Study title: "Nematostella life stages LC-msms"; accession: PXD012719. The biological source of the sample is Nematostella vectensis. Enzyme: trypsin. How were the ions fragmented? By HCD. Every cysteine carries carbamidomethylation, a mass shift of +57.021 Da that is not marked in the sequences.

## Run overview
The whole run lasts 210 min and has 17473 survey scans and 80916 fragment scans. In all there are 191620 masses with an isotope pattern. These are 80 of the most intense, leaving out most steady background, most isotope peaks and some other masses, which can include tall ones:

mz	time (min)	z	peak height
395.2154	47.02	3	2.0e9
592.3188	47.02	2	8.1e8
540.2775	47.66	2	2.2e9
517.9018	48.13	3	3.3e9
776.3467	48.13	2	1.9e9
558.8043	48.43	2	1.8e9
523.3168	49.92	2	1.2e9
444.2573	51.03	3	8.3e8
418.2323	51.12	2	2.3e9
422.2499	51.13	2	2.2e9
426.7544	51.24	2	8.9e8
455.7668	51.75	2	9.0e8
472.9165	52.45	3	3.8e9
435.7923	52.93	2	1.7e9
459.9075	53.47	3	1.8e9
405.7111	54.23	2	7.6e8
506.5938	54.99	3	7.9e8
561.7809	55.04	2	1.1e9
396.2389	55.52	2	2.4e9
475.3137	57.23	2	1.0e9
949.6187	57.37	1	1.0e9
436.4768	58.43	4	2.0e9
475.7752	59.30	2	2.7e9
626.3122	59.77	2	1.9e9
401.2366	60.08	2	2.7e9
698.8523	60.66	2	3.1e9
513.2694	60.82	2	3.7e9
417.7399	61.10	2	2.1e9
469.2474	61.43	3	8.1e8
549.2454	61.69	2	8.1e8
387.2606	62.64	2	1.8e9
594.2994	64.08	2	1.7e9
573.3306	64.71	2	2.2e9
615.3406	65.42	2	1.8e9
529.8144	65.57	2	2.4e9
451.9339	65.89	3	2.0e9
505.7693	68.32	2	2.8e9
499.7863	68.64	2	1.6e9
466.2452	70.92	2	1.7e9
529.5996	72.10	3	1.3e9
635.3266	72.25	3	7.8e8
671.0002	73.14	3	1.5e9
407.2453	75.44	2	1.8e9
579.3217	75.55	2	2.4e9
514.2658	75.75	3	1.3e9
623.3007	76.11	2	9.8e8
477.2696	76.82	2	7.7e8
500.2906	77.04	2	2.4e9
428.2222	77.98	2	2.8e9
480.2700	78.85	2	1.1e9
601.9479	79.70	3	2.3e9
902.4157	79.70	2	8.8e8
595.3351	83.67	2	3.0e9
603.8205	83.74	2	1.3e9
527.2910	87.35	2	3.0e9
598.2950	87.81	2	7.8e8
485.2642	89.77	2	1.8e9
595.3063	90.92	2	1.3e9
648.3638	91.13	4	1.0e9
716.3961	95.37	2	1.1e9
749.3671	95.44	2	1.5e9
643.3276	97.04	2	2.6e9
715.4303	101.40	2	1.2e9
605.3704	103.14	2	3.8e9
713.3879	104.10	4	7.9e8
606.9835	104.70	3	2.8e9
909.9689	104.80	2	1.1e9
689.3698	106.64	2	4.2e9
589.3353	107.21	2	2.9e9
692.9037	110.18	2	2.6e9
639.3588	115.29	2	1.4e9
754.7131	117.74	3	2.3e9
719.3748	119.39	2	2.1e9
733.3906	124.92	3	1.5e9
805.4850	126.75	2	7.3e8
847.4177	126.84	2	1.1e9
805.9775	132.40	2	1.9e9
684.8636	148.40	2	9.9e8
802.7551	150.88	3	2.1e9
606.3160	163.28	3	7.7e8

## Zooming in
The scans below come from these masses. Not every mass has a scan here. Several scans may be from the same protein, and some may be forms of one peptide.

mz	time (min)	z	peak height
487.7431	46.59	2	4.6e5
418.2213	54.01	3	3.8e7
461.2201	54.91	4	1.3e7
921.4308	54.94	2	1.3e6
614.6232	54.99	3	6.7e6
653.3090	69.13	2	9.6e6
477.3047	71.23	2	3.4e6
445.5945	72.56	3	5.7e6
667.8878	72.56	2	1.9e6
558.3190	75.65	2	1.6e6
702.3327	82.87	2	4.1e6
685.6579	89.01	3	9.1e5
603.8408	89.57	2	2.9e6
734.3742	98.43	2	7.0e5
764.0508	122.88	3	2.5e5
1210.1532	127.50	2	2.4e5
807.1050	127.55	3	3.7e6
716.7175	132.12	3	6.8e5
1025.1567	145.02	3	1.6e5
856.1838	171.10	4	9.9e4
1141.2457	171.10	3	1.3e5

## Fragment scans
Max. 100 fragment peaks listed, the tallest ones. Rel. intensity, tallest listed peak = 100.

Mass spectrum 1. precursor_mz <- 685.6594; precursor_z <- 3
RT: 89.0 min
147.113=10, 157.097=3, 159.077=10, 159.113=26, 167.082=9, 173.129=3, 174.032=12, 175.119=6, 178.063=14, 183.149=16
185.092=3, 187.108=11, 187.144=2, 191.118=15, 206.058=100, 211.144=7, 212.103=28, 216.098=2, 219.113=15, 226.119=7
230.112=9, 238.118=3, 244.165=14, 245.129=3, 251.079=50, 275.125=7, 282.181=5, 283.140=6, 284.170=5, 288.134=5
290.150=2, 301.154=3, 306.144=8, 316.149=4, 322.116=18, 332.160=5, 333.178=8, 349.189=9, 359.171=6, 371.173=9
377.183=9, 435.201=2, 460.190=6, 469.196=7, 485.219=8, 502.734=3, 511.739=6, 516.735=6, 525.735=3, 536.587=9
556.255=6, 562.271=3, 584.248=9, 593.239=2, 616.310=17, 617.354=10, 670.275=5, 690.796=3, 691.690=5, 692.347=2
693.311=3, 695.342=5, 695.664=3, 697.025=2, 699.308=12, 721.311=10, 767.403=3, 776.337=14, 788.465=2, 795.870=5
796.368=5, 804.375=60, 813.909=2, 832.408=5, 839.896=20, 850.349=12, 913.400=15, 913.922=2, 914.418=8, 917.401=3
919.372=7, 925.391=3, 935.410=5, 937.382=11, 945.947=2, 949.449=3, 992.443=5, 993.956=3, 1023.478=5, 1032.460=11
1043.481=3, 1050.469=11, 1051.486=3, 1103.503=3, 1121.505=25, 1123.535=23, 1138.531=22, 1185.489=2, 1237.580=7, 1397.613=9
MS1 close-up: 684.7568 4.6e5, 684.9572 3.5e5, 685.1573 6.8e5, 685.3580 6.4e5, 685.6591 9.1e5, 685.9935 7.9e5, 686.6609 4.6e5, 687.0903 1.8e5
Fragment matches: 147.113: y(1) | 159.077: b(2) | 212.103: b(3)-H2O | 230.112: b(3) | 282.181: API internal | 288.134: SAF-H2O internal | 290.150: AFA internal | 306.144: SAF internal | 316.149: y(3)-NH3 | 333.178: y(3) | 349.189: a(4) | 359.171: b(4)-H2O | 371.173: PIC internal | 377.183: b(4) | 485.219: PICN internal | 562.271: y(9)²⁺ | 616.310: y(5) | 690.796: y(11)-NH3²⁺ | 699.308: y(11)²⁺ | 776.337: y(6) | 795.870: y(13)-NH3²⁺ | 796.368: y(13)-NH3²⁺ iso1 | 804.375: y(13)²⁺ | 839.896: y(14)²⁺ | 913.400: y(7) | 914.418: b(9)-H2O | 1123.535: y(9) | 1237.580: y(10) | 1397.613: y(11)
Likeliest peptide: ASAFAPICNPIHCPWGEK - almost certain
From: S-formylglutathione hydrolase (NEMVEDRAFT_v1g243067, A7S5U3)

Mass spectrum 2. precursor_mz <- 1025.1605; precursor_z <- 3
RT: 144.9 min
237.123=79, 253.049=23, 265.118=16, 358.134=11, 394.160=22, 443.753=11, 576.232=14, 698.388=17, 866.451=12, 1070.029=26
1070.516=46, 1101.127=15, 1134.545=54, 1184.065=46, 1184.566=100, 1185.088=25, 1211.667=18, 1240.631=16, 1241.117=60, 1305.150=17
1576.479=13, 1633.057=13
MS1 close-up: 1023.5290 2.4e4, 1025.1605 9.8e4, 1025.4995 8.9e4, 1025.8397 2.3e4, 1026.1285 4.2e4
Fragment matches: 237.123: a(2) | 265.118: b(2) | 394.160: b(3) | 576.232: b(5)-H2O | 1070.029: y(18)²⁺ | 1134.545: y(19)²⁺ | 1184.065: y(20)²⁺ | 1184.566: y(20)²⁺ iso1 | 1240.631: y(21)²⁺ | 1305.150: y(22)²⁺
Likeliest peptide: TYEAEIVEFEDQLSEGEREFLNVQAK - highly likely
From: HMG box domain-containing protein (NEMVEDRAFT_v1g88472, A7RP25)

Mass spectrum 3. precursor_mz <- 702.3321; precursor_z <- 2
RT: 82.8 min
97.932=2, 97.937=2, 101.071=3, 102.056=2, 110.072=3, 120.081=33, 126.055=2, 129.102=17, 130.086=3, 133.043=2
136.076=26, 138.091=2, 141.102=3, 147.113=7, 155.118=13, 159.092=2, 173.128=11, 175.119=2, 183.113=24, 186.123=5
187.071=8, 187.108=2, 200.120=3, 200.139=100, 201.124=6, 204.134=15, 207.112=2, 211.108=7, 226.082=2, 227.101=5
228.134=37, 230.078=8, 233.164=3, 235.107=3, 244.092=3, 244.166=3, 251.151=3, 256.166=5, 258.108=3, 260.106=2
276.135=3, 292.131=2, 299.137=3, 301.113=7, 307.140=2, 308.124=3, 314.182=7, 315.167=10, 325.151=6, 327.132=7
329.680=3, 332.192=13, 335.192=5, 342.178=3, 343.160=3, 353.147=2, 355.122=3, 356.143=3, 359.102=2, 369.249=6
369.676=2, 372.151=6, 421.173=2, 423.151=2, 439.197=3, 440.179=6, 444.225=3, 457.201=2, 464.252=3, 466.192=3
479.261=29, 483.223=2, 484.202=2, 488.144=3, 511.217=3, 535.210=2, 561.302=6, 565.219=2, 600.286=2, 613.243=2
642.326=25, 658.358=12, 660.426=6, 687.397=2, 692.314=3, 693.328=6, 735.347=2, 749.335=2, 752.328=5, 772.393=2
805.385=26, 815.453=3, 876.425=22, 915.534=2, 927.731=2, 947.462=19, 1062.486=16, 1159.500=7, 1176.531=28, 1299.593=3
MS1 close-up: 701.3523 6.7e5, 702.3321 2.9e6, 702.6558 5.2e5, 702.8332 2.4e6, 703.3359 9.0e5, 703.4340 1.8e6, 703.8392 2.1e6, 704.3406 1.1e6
Fragment matches: 101.071: imm(Q) | 120.081: imm(F) | 129.102: y(1)-H2O | 130.086: y(1)-NH3 | 136.076: imm(Y) | 147.113: y(1) | 186.123: y(2)-H2O | 187.071: DA internal | 187.108: y(2)-NH3 | 200.139: a(2) | 204.134: y(2) | 207.112: AY-CO internal | 211.108: b(2)-NH3 | 228.134: b(2) | 230.078: ND internal | 235.107: AY internal | 258.108: DAA internal | 276.135: FQ internal | 299.137: YY-CO internal | 301.113: NDA internal | 314.182: a(3) | 315.167: y(3)-NH3 | 325.151: b(3)-NH3 | 327.132: YY internal | 332.192: y(3) | 342.178: b(3) | 343.160: LND internal | 372.151: NDAA internal | 421.173: DAAY internal | 439.197: b(4)-H2O | 440.179: b(4)-NH3 | 457.201: b(4) | 479.261: y(4) | 511.217: b(5)-NH3 | 642.326: y(5) | 693.328: prec-H2O²⁺ | 805.385: y(6) | 876.425: y(7) | 947.462: y(8) | 1062.486: y(9) | 1159.500: y(10)-NH3 | 1176.531: y(10)
Likeliest peptide: NLNDAAYYFQGK - almost certain
From: Prefoldin subunit 5 (NEMVEDRAFT_v1g162962, A7RUT5)

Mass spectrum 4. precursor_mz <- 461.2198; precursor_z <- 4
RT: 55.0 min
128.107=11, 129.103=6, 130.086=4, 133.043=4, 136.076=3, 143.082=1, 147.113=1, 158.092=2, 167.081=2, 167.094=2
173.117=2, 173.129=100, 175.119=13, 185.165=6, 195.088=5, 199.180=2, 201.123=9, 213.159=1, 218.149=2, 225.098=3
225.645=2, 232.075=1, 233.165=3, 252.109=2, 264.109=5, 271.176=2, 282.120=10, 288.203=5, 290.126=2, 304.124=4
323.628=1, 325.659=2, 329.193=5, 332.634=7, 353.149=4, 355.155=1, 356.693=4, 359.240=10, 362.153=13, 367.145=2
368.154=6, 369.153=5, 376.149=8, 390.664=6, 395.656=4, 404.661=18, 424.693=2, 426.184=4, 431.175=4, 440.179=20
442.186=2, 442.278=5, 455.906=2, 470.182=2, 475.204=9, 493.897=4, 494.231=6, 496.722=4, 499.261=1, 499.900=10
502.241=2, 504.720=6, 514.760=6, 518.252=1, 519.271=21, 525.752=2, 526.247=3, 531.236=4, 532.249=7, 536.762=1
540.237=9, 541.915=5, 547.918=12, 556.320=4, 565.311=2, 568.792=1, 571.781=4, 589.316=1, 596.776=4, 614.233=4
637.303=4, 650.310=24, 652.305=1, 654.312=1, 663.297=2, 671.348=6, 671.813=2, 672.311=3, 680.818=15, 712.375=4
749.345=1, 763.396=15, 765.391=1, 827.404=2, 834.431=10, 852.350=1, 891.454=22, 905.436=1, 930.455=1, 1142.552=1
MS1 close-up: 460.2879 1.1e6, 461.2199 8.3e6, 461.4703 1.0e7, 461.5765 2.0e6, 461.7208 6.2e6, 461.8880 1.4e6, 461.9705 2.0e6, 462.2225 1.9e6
Fragment matches: 133.043: imm(C(cam)) | 158.092: y(1)-NH3 | 167.094: GH-CO internal | 173.129: a(2) | 175.119: y(1) | 195.088: GH internal | 201.123: b(2) | 225.098: HS internal | 232.075: CA internal | 252.109: GGH internal | 264.109: SGH-H2O internal | 271.176: y(2)-NH3 | 282.120: SGH internal | 288.203: y(2) | 325.659: y(5)²⁺ | 359.240: y(3) | 369.153: SGHS internal | 499.900: y(14)³⁺ | 502.241: y(4)-NH3 | 504.720: b(11)²⁺ | 514.760: y(9)²⁺ | 519.271: y(4) | 531.236: b(12)-H2O²⁺ | 540.237: b(12)²⁺ | 547.918: y(16)³⁺ | 571.781: y(11)²⁺ | 596.776: b(13)²⁺ | 637.303: y(12)²⁺ | 650.310: y(5) | 671.813: y(13)-H2O²⁺ | 672.311: y(13)-NH3²⁺ | 680.818: y(13)²⁺ | 749.345: y(14)²⁺ | 763.396: y(6) | 834.431: y(7) | 891.454: y(8) | 1142.552: y(11)
Likeliest peptide: SISGHSMGGHGALMCALR - almost certain
From: S-formylglutathione hydrolase (NEMVEDRAFT_v1g243067, A7S5U3)

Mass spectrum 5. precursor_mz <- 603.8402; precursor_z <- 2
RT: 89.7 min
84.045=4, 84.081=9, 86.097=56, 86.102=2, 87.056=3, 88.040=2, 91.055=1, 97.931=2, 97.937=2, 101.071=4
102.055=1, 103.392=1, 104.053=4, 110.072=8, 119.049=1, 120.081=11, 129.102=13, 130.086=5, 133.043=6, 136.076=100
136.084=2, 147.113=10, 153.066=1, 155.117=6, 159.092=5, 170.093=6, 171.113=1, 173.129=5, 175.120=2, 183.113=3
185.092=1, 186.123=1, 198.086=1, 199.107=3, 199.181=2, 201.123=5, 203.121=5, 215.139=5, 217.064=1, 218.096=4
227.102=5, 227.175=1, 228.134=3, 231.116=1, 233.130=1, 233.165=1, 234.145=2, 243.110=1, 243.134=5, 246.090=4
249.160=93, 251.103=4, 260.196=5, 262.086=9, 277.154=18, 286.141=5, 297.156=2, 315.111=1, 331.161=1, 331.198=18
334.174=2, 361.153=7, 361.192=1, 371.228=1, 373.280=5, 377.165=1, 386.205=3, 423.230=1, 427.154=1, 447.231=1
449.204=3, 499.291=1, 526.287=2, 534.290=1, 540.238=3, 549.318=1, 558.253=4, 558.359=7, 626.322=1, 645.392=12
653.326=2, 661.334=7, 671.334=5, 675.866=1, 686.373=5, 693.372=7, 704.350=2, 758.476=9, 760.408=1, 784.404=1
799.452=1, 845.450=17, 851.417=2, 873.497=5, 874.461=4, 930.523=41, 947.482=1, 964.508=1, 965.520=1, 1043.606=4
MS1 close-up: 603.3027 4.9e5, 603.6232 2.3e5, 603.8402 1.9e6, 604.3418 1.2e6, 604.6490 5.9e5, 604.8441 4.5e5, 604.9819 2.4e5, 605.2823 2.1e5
Fragment matches: 84.081: imm(K-NH3) | 86.097: imm(L/I) | 88.040: imm(D) | 129.102: y(1)-H2O | 130.086: y(1)-NH3 | 136.076: imm(Y) | 147.113: y(1) | 171.113: LG internal | 173.129: LS-CO internal | 183.113: LS-H2O internal | 199.181: IL-CO internal | 201.123: LS internal | 227.175: IL internal | 249.160: a(2) | 260.196: y(2) | 277.154: b(2) | 286.141: LGD internal | 334.174: b(3) | 371.228: y(8)-NH3²⁺ | 373.280: y(3) | 449.204: b(4) | 558.359: y(6) | 645.392: y(7) | 758.476: y(8) | 873.497: y(9) | 930.523: y(10) | 947.482: b(10) | 1043.606: y(11)
Likeliest peptide: YLGDLSGGAILK - almost certain
From: heme oxygenase (biliverdin-producing) (NEMVEDRAFT_v1g25425, A7SFB7)

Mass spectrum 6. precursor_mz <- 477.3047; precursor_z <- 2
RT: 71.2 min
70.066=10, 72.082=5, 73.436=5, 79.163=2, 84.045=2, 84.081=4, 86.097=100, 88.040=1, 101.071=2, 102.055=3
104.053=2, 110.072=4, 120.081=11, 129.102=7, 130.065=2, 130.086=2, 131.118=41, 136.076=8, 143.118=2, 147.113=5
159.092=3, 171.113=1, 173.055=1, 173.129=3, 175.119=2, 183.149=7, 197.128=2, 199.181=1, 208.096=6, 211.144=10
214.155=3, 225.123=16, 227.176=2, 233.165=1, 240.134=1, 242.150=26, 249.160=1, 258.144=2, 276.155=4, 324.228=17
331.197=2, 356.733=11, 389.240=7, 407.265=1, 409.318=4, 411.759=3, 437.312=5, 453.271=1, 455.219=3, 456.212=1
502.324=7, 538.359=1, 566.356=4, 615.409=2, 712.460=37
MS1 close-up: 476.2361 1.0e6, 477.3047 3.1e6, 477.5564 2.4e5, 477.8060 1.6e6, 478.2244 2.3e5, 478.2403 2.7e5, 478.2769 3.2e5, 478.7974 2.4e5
Fragment matches: 70.066: imm(P) | 84.045: imm(E-H2O) | 84.081: imm(K-NH3) | 86.097: imm(L/I) | 101.071: imm(Q) | 102.055: imm(E) | 129.102: y(1)-H2O | 130.086: y(1)-NH3 | 147.113: y(1) | 183.149: PI-CO internal | 199.181: IL-CO internal | 211.144: PI internal | 214.155: a(2) | 225.123: b(2)-NH3 | 227.176: IL internal | 242.150: b(2) | 258.144: y(2)-H2O | 276.155: y(2) | 324.228: PIL internal | 356.733: y(6)²⁺ | 389.240: y(3) | 411.759: y(7)-H2O²⁺ | 437.312: PILI internal | 502.324: y(4) | 566.356: PILIE internal | 615.409: y(5) | 712.460: y(6)
Likeliest peptide: LQPILIEK - almost certain
From: Prefoldin subunit 5 (NEMVEDRAFT_v1g162962, A7RUT5)

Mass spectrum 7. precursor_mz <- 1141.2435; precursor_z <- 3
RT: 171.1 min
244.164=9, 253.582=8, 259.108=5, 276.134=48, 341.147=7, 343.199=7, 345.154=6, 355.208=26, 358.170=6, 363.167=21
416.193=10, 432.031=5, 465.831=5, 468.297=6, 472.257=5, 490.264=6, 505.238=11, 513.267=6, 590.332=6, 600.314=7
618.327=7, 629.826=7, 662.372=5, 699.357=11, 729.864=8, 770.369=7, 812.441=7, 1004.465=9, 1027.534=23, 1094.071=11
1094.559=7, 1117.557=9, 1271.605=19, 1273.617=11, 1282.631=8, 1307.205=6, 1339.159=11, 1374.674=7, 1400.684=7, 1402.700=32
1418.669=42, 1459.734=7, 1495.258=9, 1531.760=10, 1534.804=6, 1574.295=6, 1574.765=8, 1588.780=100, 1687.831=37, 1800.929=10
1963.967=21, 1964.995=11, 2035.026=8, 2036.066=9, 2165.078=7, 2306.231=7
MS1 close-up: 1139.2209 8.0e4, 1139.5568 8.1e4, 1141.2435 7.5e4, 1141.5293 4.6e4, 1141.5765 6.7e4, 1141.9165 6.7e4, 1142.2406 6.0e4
Fragment matches: 259.108: b(2)-NH3 | 276.134: b(2) | 343.199: SAAI internal | 345.154: b(3)-H2O | 355.208: y(3) | 358.170: QSAA internal | 363.167: b(3) | 416.193: b(4)-H2O | 468.297: y(4) | 505.238: b(5) | 590.332: a(6) | 600.314: b(6)-H2O | 618.327: b(6) | 699.357: y(6) | 812.441: y(7) | 1027.534: y(9) | 1271.605: y(11) | 1273.617: y(23)-NH3²⁺ | 1402.700: y(26)²⁺ | 1418.669: y(12) | 1531.760: y(13) | 1588.780: y(14) | 1687.831: y(15) | 1800.929: y(16) | 1963.967: y(17) | 2035.026: y(18)
Likeliest peptide: FQSAAIGALQEAAEAYLVGLFEDTNLCAIHAK - almost certain
From: Histone H3 (NEMVEDRAFT_v1g194445, A7SX94)

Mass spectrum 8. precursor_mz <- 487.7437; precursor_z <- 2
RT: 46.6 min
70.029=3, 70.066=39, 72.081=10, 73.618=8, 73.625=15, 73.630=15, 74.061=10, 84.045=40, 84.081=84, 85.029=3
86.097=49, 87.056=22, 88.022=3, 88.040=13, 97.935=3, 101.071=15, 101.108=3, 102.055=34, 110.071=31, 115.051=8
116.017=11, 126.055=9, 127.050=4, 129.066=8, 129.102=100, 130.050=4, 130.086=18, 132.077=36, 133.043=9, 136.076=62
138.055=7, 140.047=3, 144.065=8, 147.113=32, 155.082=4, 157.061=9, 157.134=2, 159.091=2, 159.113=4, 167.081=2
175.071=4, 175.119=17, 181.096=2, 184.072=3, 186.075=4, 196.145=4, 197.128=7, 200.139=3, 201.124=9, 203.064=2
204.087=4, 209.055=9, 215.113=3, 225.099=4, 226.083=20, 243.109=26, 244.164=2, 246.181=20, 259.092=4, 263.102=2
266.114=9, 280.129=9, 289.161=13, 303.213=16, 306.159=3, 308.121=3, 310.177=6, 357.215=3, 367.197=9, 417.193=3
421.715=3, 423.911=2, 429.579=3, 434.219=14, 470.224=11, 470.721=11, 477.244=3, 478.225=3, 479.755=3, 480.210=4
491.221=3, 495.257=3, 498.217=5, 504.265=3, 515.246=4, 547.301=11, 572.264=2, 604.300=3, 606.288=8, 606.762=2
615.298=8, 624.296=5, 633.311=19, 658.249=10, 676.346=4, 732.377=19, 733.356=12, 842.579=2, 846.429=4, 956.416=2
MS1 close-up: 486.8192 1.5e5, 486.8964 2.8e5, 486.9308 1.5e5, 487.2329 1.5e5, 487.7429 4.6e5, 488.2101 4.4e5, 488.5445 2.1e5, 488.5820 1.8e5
Fragment matches: 72.081: imm(V) | 84.045: imm(E-H2O) | 84.081: imm(K-NH3) | 87.056: a(1) | 101.071: imm(Q) | 101.108: imm(K) | 102.055: imm(E) | 129.102: y(1)-H2O | 130.086: y(1)-NH3 | 147.113: y(1) | 215.113: a(2) | 225.099: b(2)-H2O | 226.083: b(2)-NH3 | 243.109: b(2) | 246.181: y(2) | 357.215: y(3)-H2O | 421.715: y(7)-H2O²⁺ | 504.265: y(4) | 615.298: y(5)-H2O | 633.311: y(5) | 732.377: y(6)
Likeliest peptide: NQVEEEVK - almost certain
From: Prefoldin subunit 5 (NEMVEDRAFT_v1g162962, A7RUT5)

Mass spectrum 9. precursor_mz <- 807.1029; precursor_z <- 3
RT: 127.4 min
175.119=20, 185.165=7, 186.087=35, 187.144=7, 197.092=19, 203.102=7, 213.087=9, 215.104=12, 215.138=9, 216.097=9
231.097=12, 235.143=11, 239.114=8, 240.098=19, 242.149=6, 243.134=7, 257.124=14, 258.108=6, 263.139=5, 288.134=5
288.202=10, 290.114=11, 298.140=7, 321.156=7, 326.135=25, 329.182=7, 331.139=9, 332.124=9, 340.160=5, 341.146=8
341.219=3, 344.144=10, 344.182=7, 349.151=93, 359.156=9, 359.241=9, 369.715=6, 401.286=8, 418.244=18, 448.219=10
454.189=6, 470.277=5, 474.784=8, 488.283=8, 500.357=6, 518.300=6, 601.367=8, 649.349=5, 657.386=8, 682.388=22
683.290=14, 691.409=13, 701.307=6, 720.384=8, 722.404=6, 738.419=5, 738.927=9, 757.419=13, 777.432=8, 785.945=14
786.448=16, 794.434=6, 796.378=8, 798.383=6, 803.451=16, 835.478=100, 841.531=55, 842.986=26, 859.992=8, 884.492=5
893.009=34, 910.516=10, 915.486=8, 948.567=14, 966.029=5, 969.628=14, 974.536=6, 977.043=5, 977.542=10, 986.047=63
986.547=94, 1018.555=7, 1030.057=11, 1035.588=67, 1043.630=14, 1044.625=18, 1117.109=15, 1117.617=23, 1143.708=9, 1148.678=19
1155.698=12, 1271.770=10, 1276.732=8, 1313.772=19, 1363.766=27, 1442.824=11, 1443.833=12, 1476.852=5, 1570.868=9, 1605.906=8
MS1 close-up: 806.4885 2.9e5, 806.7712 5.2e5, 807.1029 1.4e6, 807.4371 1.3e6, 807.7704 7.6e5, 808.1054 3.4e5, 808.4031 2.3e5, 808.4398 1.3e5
Fragment matches: 175.119: y(1) | 197.092: b(2)-H2O | 215.104: b(2) | 288.202: y(2) | 326.135: b(3)-H2O | 329.182: ISQ internal | 341.146: TEQ-H2O internal | 344.144: b(3) | 344.182: TIE internal | 359.156: TEQ internal | 359.241: y(3) | 369.715: y(6)²⁺ | 418.244: y(7)²⁺ | 454.189: b(4)-H2O | 470.277: y(4)-H2O | 474.784: y(8)²⁺ | 488.283: y(4) | 518.300: y(9)²⁺ | 601.367: y(5) | 682.388: y(12)²⁺ | 683.290: b(6)-H2O | 701.307: b(6) | 738.419: y(6) | 738.927: y(13)²⁺ | 794.434: y(14)-H2O²⁺ | 796.378: b(7)-H2O | 803.451: y(14)²⁺ | 835.478: y(7) | 859.992: y(15)²⁺ | 910.516: y(16)²⁺ | 948.567: y(8) | 966.029: y(17)-NH3²⁺ | 974.536: y(17)²⁺ | 1018.555: y(9)-NH3 | 1030.057: y(18)-NH3²⁺ | 1035.588: y(9) | 1148.678: y(10) | 1276.732: y(11) | 1363.766: y(12) | 1476.852: y(13) | 1605.906: y(14)
Likeliest peptide: [Acetyl]-ATEQQTIEISQLSLPHLEALR - almost certain
From: Prefoldin subunit 5 (NEMVEDRAFT_v1g162962, A7RUT5)

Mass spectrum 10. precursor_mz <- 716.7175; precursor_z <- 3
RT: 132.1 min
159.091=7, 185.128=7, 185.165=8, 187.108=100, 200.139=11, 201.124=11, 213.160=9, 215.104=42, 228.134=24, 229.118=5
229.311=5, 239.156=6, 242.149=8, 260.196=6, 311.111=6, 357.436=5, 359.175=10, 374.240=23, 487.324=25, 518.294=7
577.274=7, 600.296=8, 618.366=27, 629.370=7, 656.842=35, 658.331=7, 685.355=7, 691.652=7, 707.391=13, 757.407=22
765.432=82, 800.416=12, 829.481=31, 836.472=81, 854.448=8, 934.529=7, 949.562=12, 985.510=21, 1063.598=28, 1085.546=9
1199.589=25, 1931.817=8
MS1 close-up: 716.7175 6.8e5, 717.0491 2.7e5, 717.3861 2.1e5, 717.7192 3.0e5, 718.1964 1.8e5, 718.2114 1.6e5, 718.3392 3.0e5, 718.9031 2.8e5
Fragment matches: 185.128: LA internal | 185.165: LV-CO internal | 187.108: a(2) | 200.139: VQ-CO internal | 213.160: LV internal | 215.104: b(2) | 228.134: VQ internal | 260.196: y(2) | 359.175: MLN internal | 374.240: y(3) | 487.324: y(4) | 600.296: b(11)²⁺ | 618.366: y(5) | 656.842: b(12)²⁺ | 658.331: b(6) | 757.407: b(7) | 765.432: y(6) | 836.472: y(7) | 949.562: y(8) | 1063.598: y(9) | 1085.546: b(10) | 1199.589: b(11)
Likeliest peptide: DVSDKLVQEANLAFMLNIK - almost certain
From: heme oxygenase (biliverdin-producing) (NEMVEDRAFT_v1g25425, A7SFB7)

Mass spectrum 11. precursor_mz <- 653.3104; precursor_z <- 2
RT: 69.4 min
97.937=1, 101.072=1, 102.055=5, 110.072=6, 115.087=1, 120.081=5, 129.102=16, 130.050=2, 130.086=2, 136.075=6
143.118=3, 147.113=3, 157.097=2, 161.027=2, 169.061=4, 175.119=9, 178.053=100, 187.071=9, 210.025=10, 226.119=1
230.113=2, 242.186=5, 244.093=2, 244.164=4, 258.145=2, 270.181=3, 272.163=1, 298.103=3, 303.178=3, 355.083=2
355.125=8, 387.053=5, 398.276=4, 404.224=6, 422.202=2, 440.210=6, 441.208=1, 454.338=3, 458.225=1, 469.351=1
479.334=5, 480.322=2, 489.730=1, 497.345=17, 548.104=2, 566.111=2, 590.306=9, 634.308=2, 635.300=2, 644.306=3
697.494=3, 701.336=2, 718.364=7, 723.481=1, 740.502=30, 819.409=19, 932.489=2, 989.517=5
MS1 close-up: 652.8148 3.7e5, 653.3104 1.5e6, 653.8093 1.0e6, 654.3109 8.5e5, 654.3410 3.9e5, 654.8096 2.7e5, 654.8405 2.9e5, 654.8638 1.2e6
Fragment matches: 101.072: imm(Q) | 102.055: a(1) | 169.061: b(2)-H2O | 175.119: y(1) | 187.071: b(2) | 244.093: GEG internal | 272.163: GIT internal | 298.103: b(3)-H2O | 303.178: y(2) | 355.125: b(4)-H2O | 404.224: y(3) | 590.306: y(4) | 644.306: prec-NH3²⁺ | 701.336: y(5)-NH3 | 718.364: y(5) | 819.409: y(6) | 932.489: y(7) | 989.517: y(8)
Likeliest peptide: EGEGITQWTQR at M+1 - highly likely
From: HMG box domain-containing protein (NEMVEDRAFT_v1g88472, A7RP25)

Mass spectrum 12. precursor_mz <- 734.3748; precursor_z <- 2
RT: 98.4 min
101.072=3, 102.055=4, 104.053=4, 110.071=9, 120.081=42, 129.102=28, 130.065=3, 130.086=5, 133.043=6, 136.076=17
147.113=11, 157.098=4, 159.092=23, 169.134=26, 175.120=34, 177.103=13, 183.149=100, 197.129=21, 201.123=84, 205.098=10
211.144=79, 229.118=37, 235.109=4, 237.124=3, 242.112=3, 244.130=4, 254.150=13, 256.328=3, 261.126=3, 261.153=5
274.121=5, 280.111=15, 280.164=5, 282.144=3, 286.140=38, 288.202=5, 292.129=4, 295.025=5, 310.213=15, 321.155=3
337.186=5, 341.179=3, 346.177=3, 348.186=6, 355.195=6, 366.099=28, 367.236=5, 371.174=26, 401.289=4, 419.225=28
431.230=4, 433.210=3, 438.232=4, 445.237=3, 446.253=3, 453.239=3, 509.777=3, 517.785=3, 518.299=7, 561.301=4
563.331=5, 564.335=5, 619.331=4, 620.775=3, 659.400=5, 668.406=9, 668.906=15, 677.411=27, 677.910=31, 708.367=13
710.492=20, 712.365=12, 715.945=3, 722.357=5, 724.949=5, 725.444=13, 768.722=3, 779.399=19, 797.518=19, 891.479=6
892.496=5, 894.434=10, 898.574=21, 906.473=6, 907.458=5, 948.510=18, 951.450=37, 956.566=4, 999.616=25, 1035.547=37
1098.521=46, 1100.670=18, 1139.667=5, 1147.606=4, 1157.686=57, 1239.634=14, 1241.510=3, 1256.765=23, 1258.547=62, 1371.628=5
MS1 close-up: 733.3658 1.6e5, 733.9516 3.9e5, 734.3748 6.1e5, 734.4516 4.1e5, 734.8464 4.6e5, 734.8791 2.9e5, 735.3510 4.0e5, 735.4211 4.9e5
Fragment matches: 120.081: imm(F) | 129.102: y(1)-H2O | 130.086: y(1)-NH3 | 136.076: imm(Y) | 147.113: y(1) | 201.123: a(2) | 229.118: b(2) | 242.112: SGP internal | 244.130: y(2)-NH3 | 261.153: y(2) | 274.121: GFS-H2O internal | 286.140: b(3) | 292.129: GFS internal | 348.186: y(3) | 419.225: y(4) | 431.230: GPYL internal | 433.210: b(4) | 446.253: y(8)²⁺ | 518.299: y(5) | 891.479: y(8) | 948.510: y(9) | 1035.547: y(10) | 1239.634: y(12)
Likeliest peptide: DIGFSGPYLVASNK - almost certain
From: Arsenite methyltransferase (NEMVEDRAFT_v1g61262, A7RZB0)

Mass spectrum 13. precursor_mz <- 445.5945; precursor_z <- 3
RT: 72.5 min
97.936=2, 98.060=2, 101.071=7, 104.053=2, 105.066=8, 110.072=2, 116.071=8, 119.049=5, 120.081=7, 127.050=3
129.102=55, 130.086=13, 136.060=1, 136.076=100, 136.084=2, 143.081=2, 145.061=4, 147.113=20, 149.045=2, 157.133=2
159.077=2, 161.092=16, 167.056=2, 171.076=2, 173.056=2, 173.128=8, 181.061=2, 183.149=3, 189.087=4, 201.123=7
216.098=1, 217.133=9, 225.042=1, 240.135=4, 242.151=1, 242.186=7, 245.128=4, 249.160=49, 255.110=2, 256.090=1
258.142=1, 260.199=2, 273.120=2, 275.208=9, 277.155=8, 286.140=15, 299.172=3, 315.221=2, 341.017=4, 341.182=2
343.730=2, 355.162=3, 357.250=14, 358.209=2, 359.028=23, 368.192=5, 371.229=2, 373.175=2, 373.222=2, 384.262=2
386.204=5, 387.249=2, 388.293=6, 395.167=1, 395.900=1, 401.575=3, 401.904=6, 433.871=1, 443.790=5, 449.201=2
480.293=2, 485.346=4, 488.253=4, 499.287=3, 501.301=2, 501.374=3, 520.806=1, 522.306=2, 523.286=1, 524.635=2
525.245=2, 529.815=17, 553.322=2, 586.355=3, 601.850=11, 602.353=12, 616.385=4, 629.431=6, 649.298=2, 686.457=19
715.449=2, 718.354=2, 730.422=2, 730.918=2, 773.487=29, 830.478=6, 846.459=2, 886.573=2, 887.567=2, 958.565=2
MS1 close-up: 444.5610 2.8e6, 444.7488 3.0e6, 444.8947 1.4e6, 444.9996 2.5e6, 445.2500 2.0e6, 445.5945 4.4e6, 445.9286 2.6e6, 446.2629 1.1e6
Relative to scan 5, this peptide measures about 128.10 Da heavier. Recurring here: scan 5's b(2), b(4) and y(1). Shifted by that mass: that scan's y(2) to 388.293 (y(3) here), y(3) to 501.374 (y(4) here), y(6) to 686.457 (y(7) here), y(7) to 773.487 (y(8) here), y(8) to 886.573 (y(9) here).
Fragment matches: 127.050: SG-H2O internal | 129.102: y(1)-H2O | 130.086: y(1)-NH3 | 136.076: imm(Y) | 145.061: SG internal | 147.113: y(1) | 173.056: GD internal | 173.128: LS-CO internal | 201.123: LS internal | 242.151: GAI internal | 242.186: LK internal | 249.160: a(2) | 273.120: SGGA internal | 275.208: y(2) | 277.155: b(2) | 286.140: LGD internal | 299.172: GGAI internal | 315.221: y(6)²⁺ | 343.730: y(7)²⁺ | 387.249: y(8)²⁺ | 388.293: y(3) | 443.790: y(9)²⁺ | 449.201: b(4) | 501.301: y(10)²⁺ | 501.374: y(4) | 520.806: y(11)-H2O²⁺ | 529.815: y(11)²⁺ | 586.355: y(12)²⁺ | 629.431: y(6) | 686.457: y(7) | 773.487: y(8) | 886.573: y(9)
Likeliest peptide: YLGDLSGGAILKK - almost certain
From: heme oxygenase (biliverdin-producing) (NEMVEDRAFT_v1g25425, A7SFB7)

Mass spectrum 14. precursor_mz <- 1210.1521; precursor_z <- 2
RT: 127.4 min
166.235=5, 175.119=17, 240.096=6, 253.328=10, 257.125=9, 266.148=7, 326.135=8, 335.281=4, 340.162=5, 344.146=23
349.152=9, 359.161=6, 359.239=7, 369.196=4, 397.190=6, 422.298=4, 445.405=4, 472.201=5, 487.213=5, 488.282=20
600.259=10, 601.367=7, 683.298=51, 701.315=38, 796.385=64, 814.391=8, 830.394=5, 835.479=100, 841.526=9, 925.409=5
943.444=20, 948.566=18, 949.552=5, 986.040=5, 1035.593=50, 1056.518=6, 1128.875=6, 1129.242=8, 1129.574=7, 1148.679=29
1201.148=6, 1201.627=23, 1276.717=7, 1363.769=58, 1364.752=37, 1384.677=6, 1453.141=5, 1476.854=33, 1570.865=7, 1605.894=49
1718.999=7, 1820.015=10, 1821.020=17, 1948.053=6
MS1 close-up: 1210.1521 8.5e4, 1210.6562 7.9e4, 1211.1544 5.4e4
Same neutral mass as scan 9, at another charge and at about the same time. The peaks in common include that scan's y(7), y(8), y(9), y(10), y(11), y(12), y(13) and y(14).
Fragment matches: 175.119: y(1) | 257.125: QQ internal | 326.135: b(3)-H2O | 344.146: b(3) | 359.239: y(3) | 472.201: b(4) | 487.213: TEQQ internal | 488.282: y(4) | 600.259: b(5) | 601.367: y(5) | 683.298: b(6)-H2O | 701.315: b(6) | 796.385: b(7)-H2O | 814.391: b(7) | 835.479: y(7) | 925.409: b(8)-H2O | 943.444: b(8) | 948.566: y(8) | 1035.593: y(9) | 1056.518: b(9) | 1148.679: y(10) | 1201.148: prec-H2O²⁺ | 1201.627: prec-NH3²⁺ | 1276.717: y(11) | 1363.769: y(12) | 1384.677: b(12) | 1476.854: y(13) | 1605.894: y(14) | 1718.999: y(15) | 1820.015: y(16) | 1821.020: y(16) iso1 | 1948.053: y(17)
Likeliest peptide: [Acetyl]-ATEQQTIEISQLSLPHLEALR - highly likely
From: Prefoldin subunit 5 (NEMVEDRAFT_v1g162962, A7RUT5)

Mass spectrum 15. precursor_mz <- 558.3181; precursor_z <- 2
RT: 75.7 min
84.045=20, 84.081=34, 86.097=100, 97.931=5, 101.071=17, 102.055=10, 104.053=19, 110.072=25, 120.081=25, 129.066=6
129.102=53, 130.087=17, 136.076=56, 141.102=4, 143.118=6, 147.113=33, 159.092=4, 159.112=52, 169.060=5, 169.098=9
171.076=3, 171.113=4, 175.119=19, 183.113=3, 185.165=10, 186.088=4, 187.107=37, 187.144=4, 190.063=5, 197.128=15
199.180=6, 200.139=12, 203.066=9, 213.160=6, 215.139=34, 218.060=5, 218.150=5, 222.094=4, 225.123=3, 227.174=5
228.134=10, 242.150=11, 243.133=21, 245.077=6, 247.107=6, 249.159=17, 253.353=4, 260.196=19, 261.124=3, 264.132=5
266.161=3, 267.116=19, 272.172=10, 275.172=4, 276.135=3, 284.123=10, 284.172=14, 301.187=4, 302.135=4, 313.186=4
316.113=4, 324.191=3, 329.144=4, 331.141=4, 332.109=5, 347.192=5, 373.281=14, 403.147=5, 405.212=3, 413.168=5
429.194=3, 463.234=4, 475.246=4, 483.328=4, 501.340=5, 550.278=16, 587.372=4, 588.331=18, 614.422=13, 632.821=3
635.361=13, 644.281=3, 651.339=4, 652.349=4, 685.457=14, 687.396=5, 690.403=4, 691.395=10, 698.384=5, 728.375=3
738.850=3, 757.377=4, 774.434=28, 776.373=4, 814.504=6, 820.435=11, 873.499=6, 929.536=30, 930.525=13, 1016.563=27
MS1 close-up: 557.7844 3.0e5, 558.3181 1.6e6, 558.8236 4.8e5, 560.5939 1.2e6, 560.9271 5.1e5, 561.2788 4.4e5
Fragment matches: 84.045: imm(E-H2O) | 84.081: imm(K-NH3) | 86.097: imm(L/I) | 101.071: imm(Q) | 102.055: a(1) | 129.102: y(1)-H2O | 130.087: y(1)-NH3 | 147.113: y(1) | 200.139: y(2)-H2O | 215.139: a(2) | 218.150: y(2) | 225.123: b(2)-H2O | 243.133: b(2) | 324.191: b(3)-H2O | 329.144: QEA internal | 347.192: y(3) | 475.246: y(4) | 588.331: y(5) | 687.396: y(6) | 774.434: y(7) | 873.499: y(8)
Likeliest peptide: ELVSVLQEAK - almost certain
From: RNA helicase (NEMVEDRAFT_v1g114611, A7SDX5)

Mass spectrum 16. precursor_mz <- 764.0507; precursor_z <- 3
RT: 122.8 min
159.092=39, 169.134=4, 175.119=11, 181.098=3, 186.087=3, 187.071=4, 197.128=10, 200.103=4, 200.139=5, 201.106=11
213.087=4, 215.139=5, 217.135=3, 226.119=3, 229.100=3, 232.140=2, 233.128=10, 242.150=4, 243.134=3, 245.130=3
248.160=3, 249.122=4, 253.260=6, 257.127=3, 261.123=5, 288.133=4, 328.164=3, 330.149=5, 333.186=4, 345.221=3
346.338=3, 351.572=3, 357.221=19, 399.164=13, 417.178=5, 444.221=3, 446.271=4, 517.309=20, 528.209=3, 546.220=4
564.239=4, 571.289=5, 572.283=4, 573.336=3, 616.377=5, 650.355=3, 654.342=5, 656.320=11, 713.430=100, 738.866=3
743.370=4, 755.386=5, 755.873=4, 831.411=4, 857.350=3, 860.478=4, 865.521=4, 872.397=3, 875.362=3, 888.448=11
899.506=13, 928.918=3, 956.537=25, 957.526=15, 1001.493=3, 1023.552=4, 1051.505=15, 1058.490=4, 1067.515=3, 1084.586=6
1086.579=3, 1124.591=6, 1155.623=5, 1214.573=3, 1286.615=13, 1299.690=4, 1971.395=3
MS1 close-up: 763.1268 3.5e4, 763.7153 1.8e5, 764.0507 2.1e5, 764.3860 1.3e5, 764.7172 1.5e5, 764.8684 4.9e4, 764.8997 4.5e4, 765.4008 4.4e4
Fragment matches: 159.092: imm(W) | 169.134: PV-CO internal | 175.119: y(1) | 186.087: QG internal | 187.071: b(2) | 197.128: PV internal | 200.103: QA internal | 215.139: LT internal | 217.135: MI-CO internal | 232.140: y(2) | 242.150: IQ internal | 245.130: MI internal | 249.122: FT internal | 257.127: AQG internal | 330.149: PTM internal | 333.186: y(3) | 357.221: y(7)²⁺ | 417.178: b(4)-H2O | 446.271: y(4) | 517.309: y(5) | 546.220: b(5)-H2O | 571.289: PTMIQ internal | 616.377: y(6) | 713.430: y(7) | 875.362: b(8)-H2O | 899.506: y(8) | 956.537: y(9) | 1084.586: y(10) | 1155.623: y(11)
Likeliest peptide: EGFTEPTMIQAQGWPVALTGR at M+1 - almost certain
From: RNA helicase (NEMVEDRAFT_v1g114611, A7SDX5)

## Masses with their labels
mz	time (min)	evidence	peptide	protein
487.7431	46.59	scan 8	NQVEEEVK	Prefoldin subunit 5 (A7RUT5)
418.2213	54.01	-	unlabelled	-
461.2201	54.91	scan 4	SISGHSMGGHGALMCALR	S-formylglutathione hydrolase (A7S5U3)
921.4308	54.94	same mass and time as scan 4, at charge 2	SISGHSMGGHGALMCALR	S-formylglutathione hydrolase (A7S5U3)
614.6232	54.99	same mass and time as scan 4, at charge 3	SISGHSMGGHGALMCALR	S-formylglutathione hydrolase (A7S5U3)
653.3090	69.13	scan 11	EGEGITQWTQR at M+1	HMG box domain-containing protein (A7RP25)
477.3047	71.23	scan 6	LQPILIEK	Prefoldin subunit 5 (A7RUT5)
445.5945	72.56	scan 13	YLGDLSGGAILKK	heme oxygenase (biliverdin-producing) (A7SFB7)
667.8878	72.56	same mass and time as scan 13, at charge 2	YLGDLSGGAILKK	heme oxygenase (biliverdin-producing) (A7SFB7)
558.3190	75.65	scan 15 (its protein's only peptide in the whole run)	ELVSVLQEAK	RNA helicase (A7SDX5) (rests on one peptide)
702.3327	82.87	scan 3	NLNDAAYYFQGK	Prefoldin subunit 5 (A7RUT5)
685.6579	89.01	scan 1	ASAFAPICNPIHCPWGEK	S-formylglutathione hydrolase (A7S5U3)
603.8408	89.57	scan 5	YLGDLSGGAILK	heme oxygenase (biliverdin-producing) (A7SFB7)
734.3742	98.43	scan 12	DIGFSGPYLVASNK	Arsenite methyltransferase (A7RZB0)
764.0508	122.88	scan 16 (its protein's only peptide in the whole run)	EGFTEPTMIQAQGWPVALTGR at M+1	RNA helicase (A7SDX5) (rests on one peptide)
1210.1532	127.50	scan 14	[Acetyl]-ATEQQTIEISQLSLPHLEALR	Prefoldin subunit 5 (A7RUT5)
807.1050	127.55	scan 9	[Acetyl]-ATEQQTIEISQLSLPHLEALR	Prefoldin subunit 5 (A7RUT5)
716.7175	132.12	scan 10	DVSDKLVQEANLAFMLNIK	heme oxygenase (biliverdin-producing) (A7SFB7)
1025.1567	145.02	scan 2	TYEAEIVEFEDQLSEGEREFLNVQAK	HMG box domain-containing protein (A7RP25)
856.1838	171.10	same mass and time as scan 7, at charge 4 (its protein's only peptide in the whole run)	FQSAAIGALQEAAEAYLVGLFEDTNLCAIHAK	Histone H3 (A7SX94) (rests on one peptide)
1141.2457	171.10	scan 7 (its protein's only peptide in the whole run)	FQSAAIGALQEAAEAYLVGLFEDTNLCAIHAK	Histone H3 (A7SX94) (rests on one peptide)

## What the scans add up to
- Scans 1 and 4: 2 peptides of S-formylglutathione hydrolase (NEMVEDRAFT_v1g243067, A7S5U3). These scans cover residues 144-161 and 169-186 of its 279 residues.
- Scans 2 and 11: 2 peptides of HMG box domain-containing protein (NEMVEDRAFT_v1g88472, A7RP25). These scans cover residues 71-96 and 135-145 of its 186 residues.
- Scans 3, 6, 8, 9 and 14: 4 peptides of Prefoldin subunit 5 (NEMVEDRAFT_v1g162962, A7RUT5). These scans cover residues 2-30, 98-109 and 120-127 of its 157 residues.
- Scans 5, 10 and 13: 3 peptides of heme oxygenase (biliverdin-producing) (NEMVEDRAFT_v1g25425, A7SFB7). These scans cover residues 125-137 and 182-200 of its 206 residues.
- Scans 15 and 16: 2 peptides of RNA helicase (NEMVEDRAFT_v1g114611, A7SDX5). These scans cover residues 76-96 and 419-428 of its 446 residues.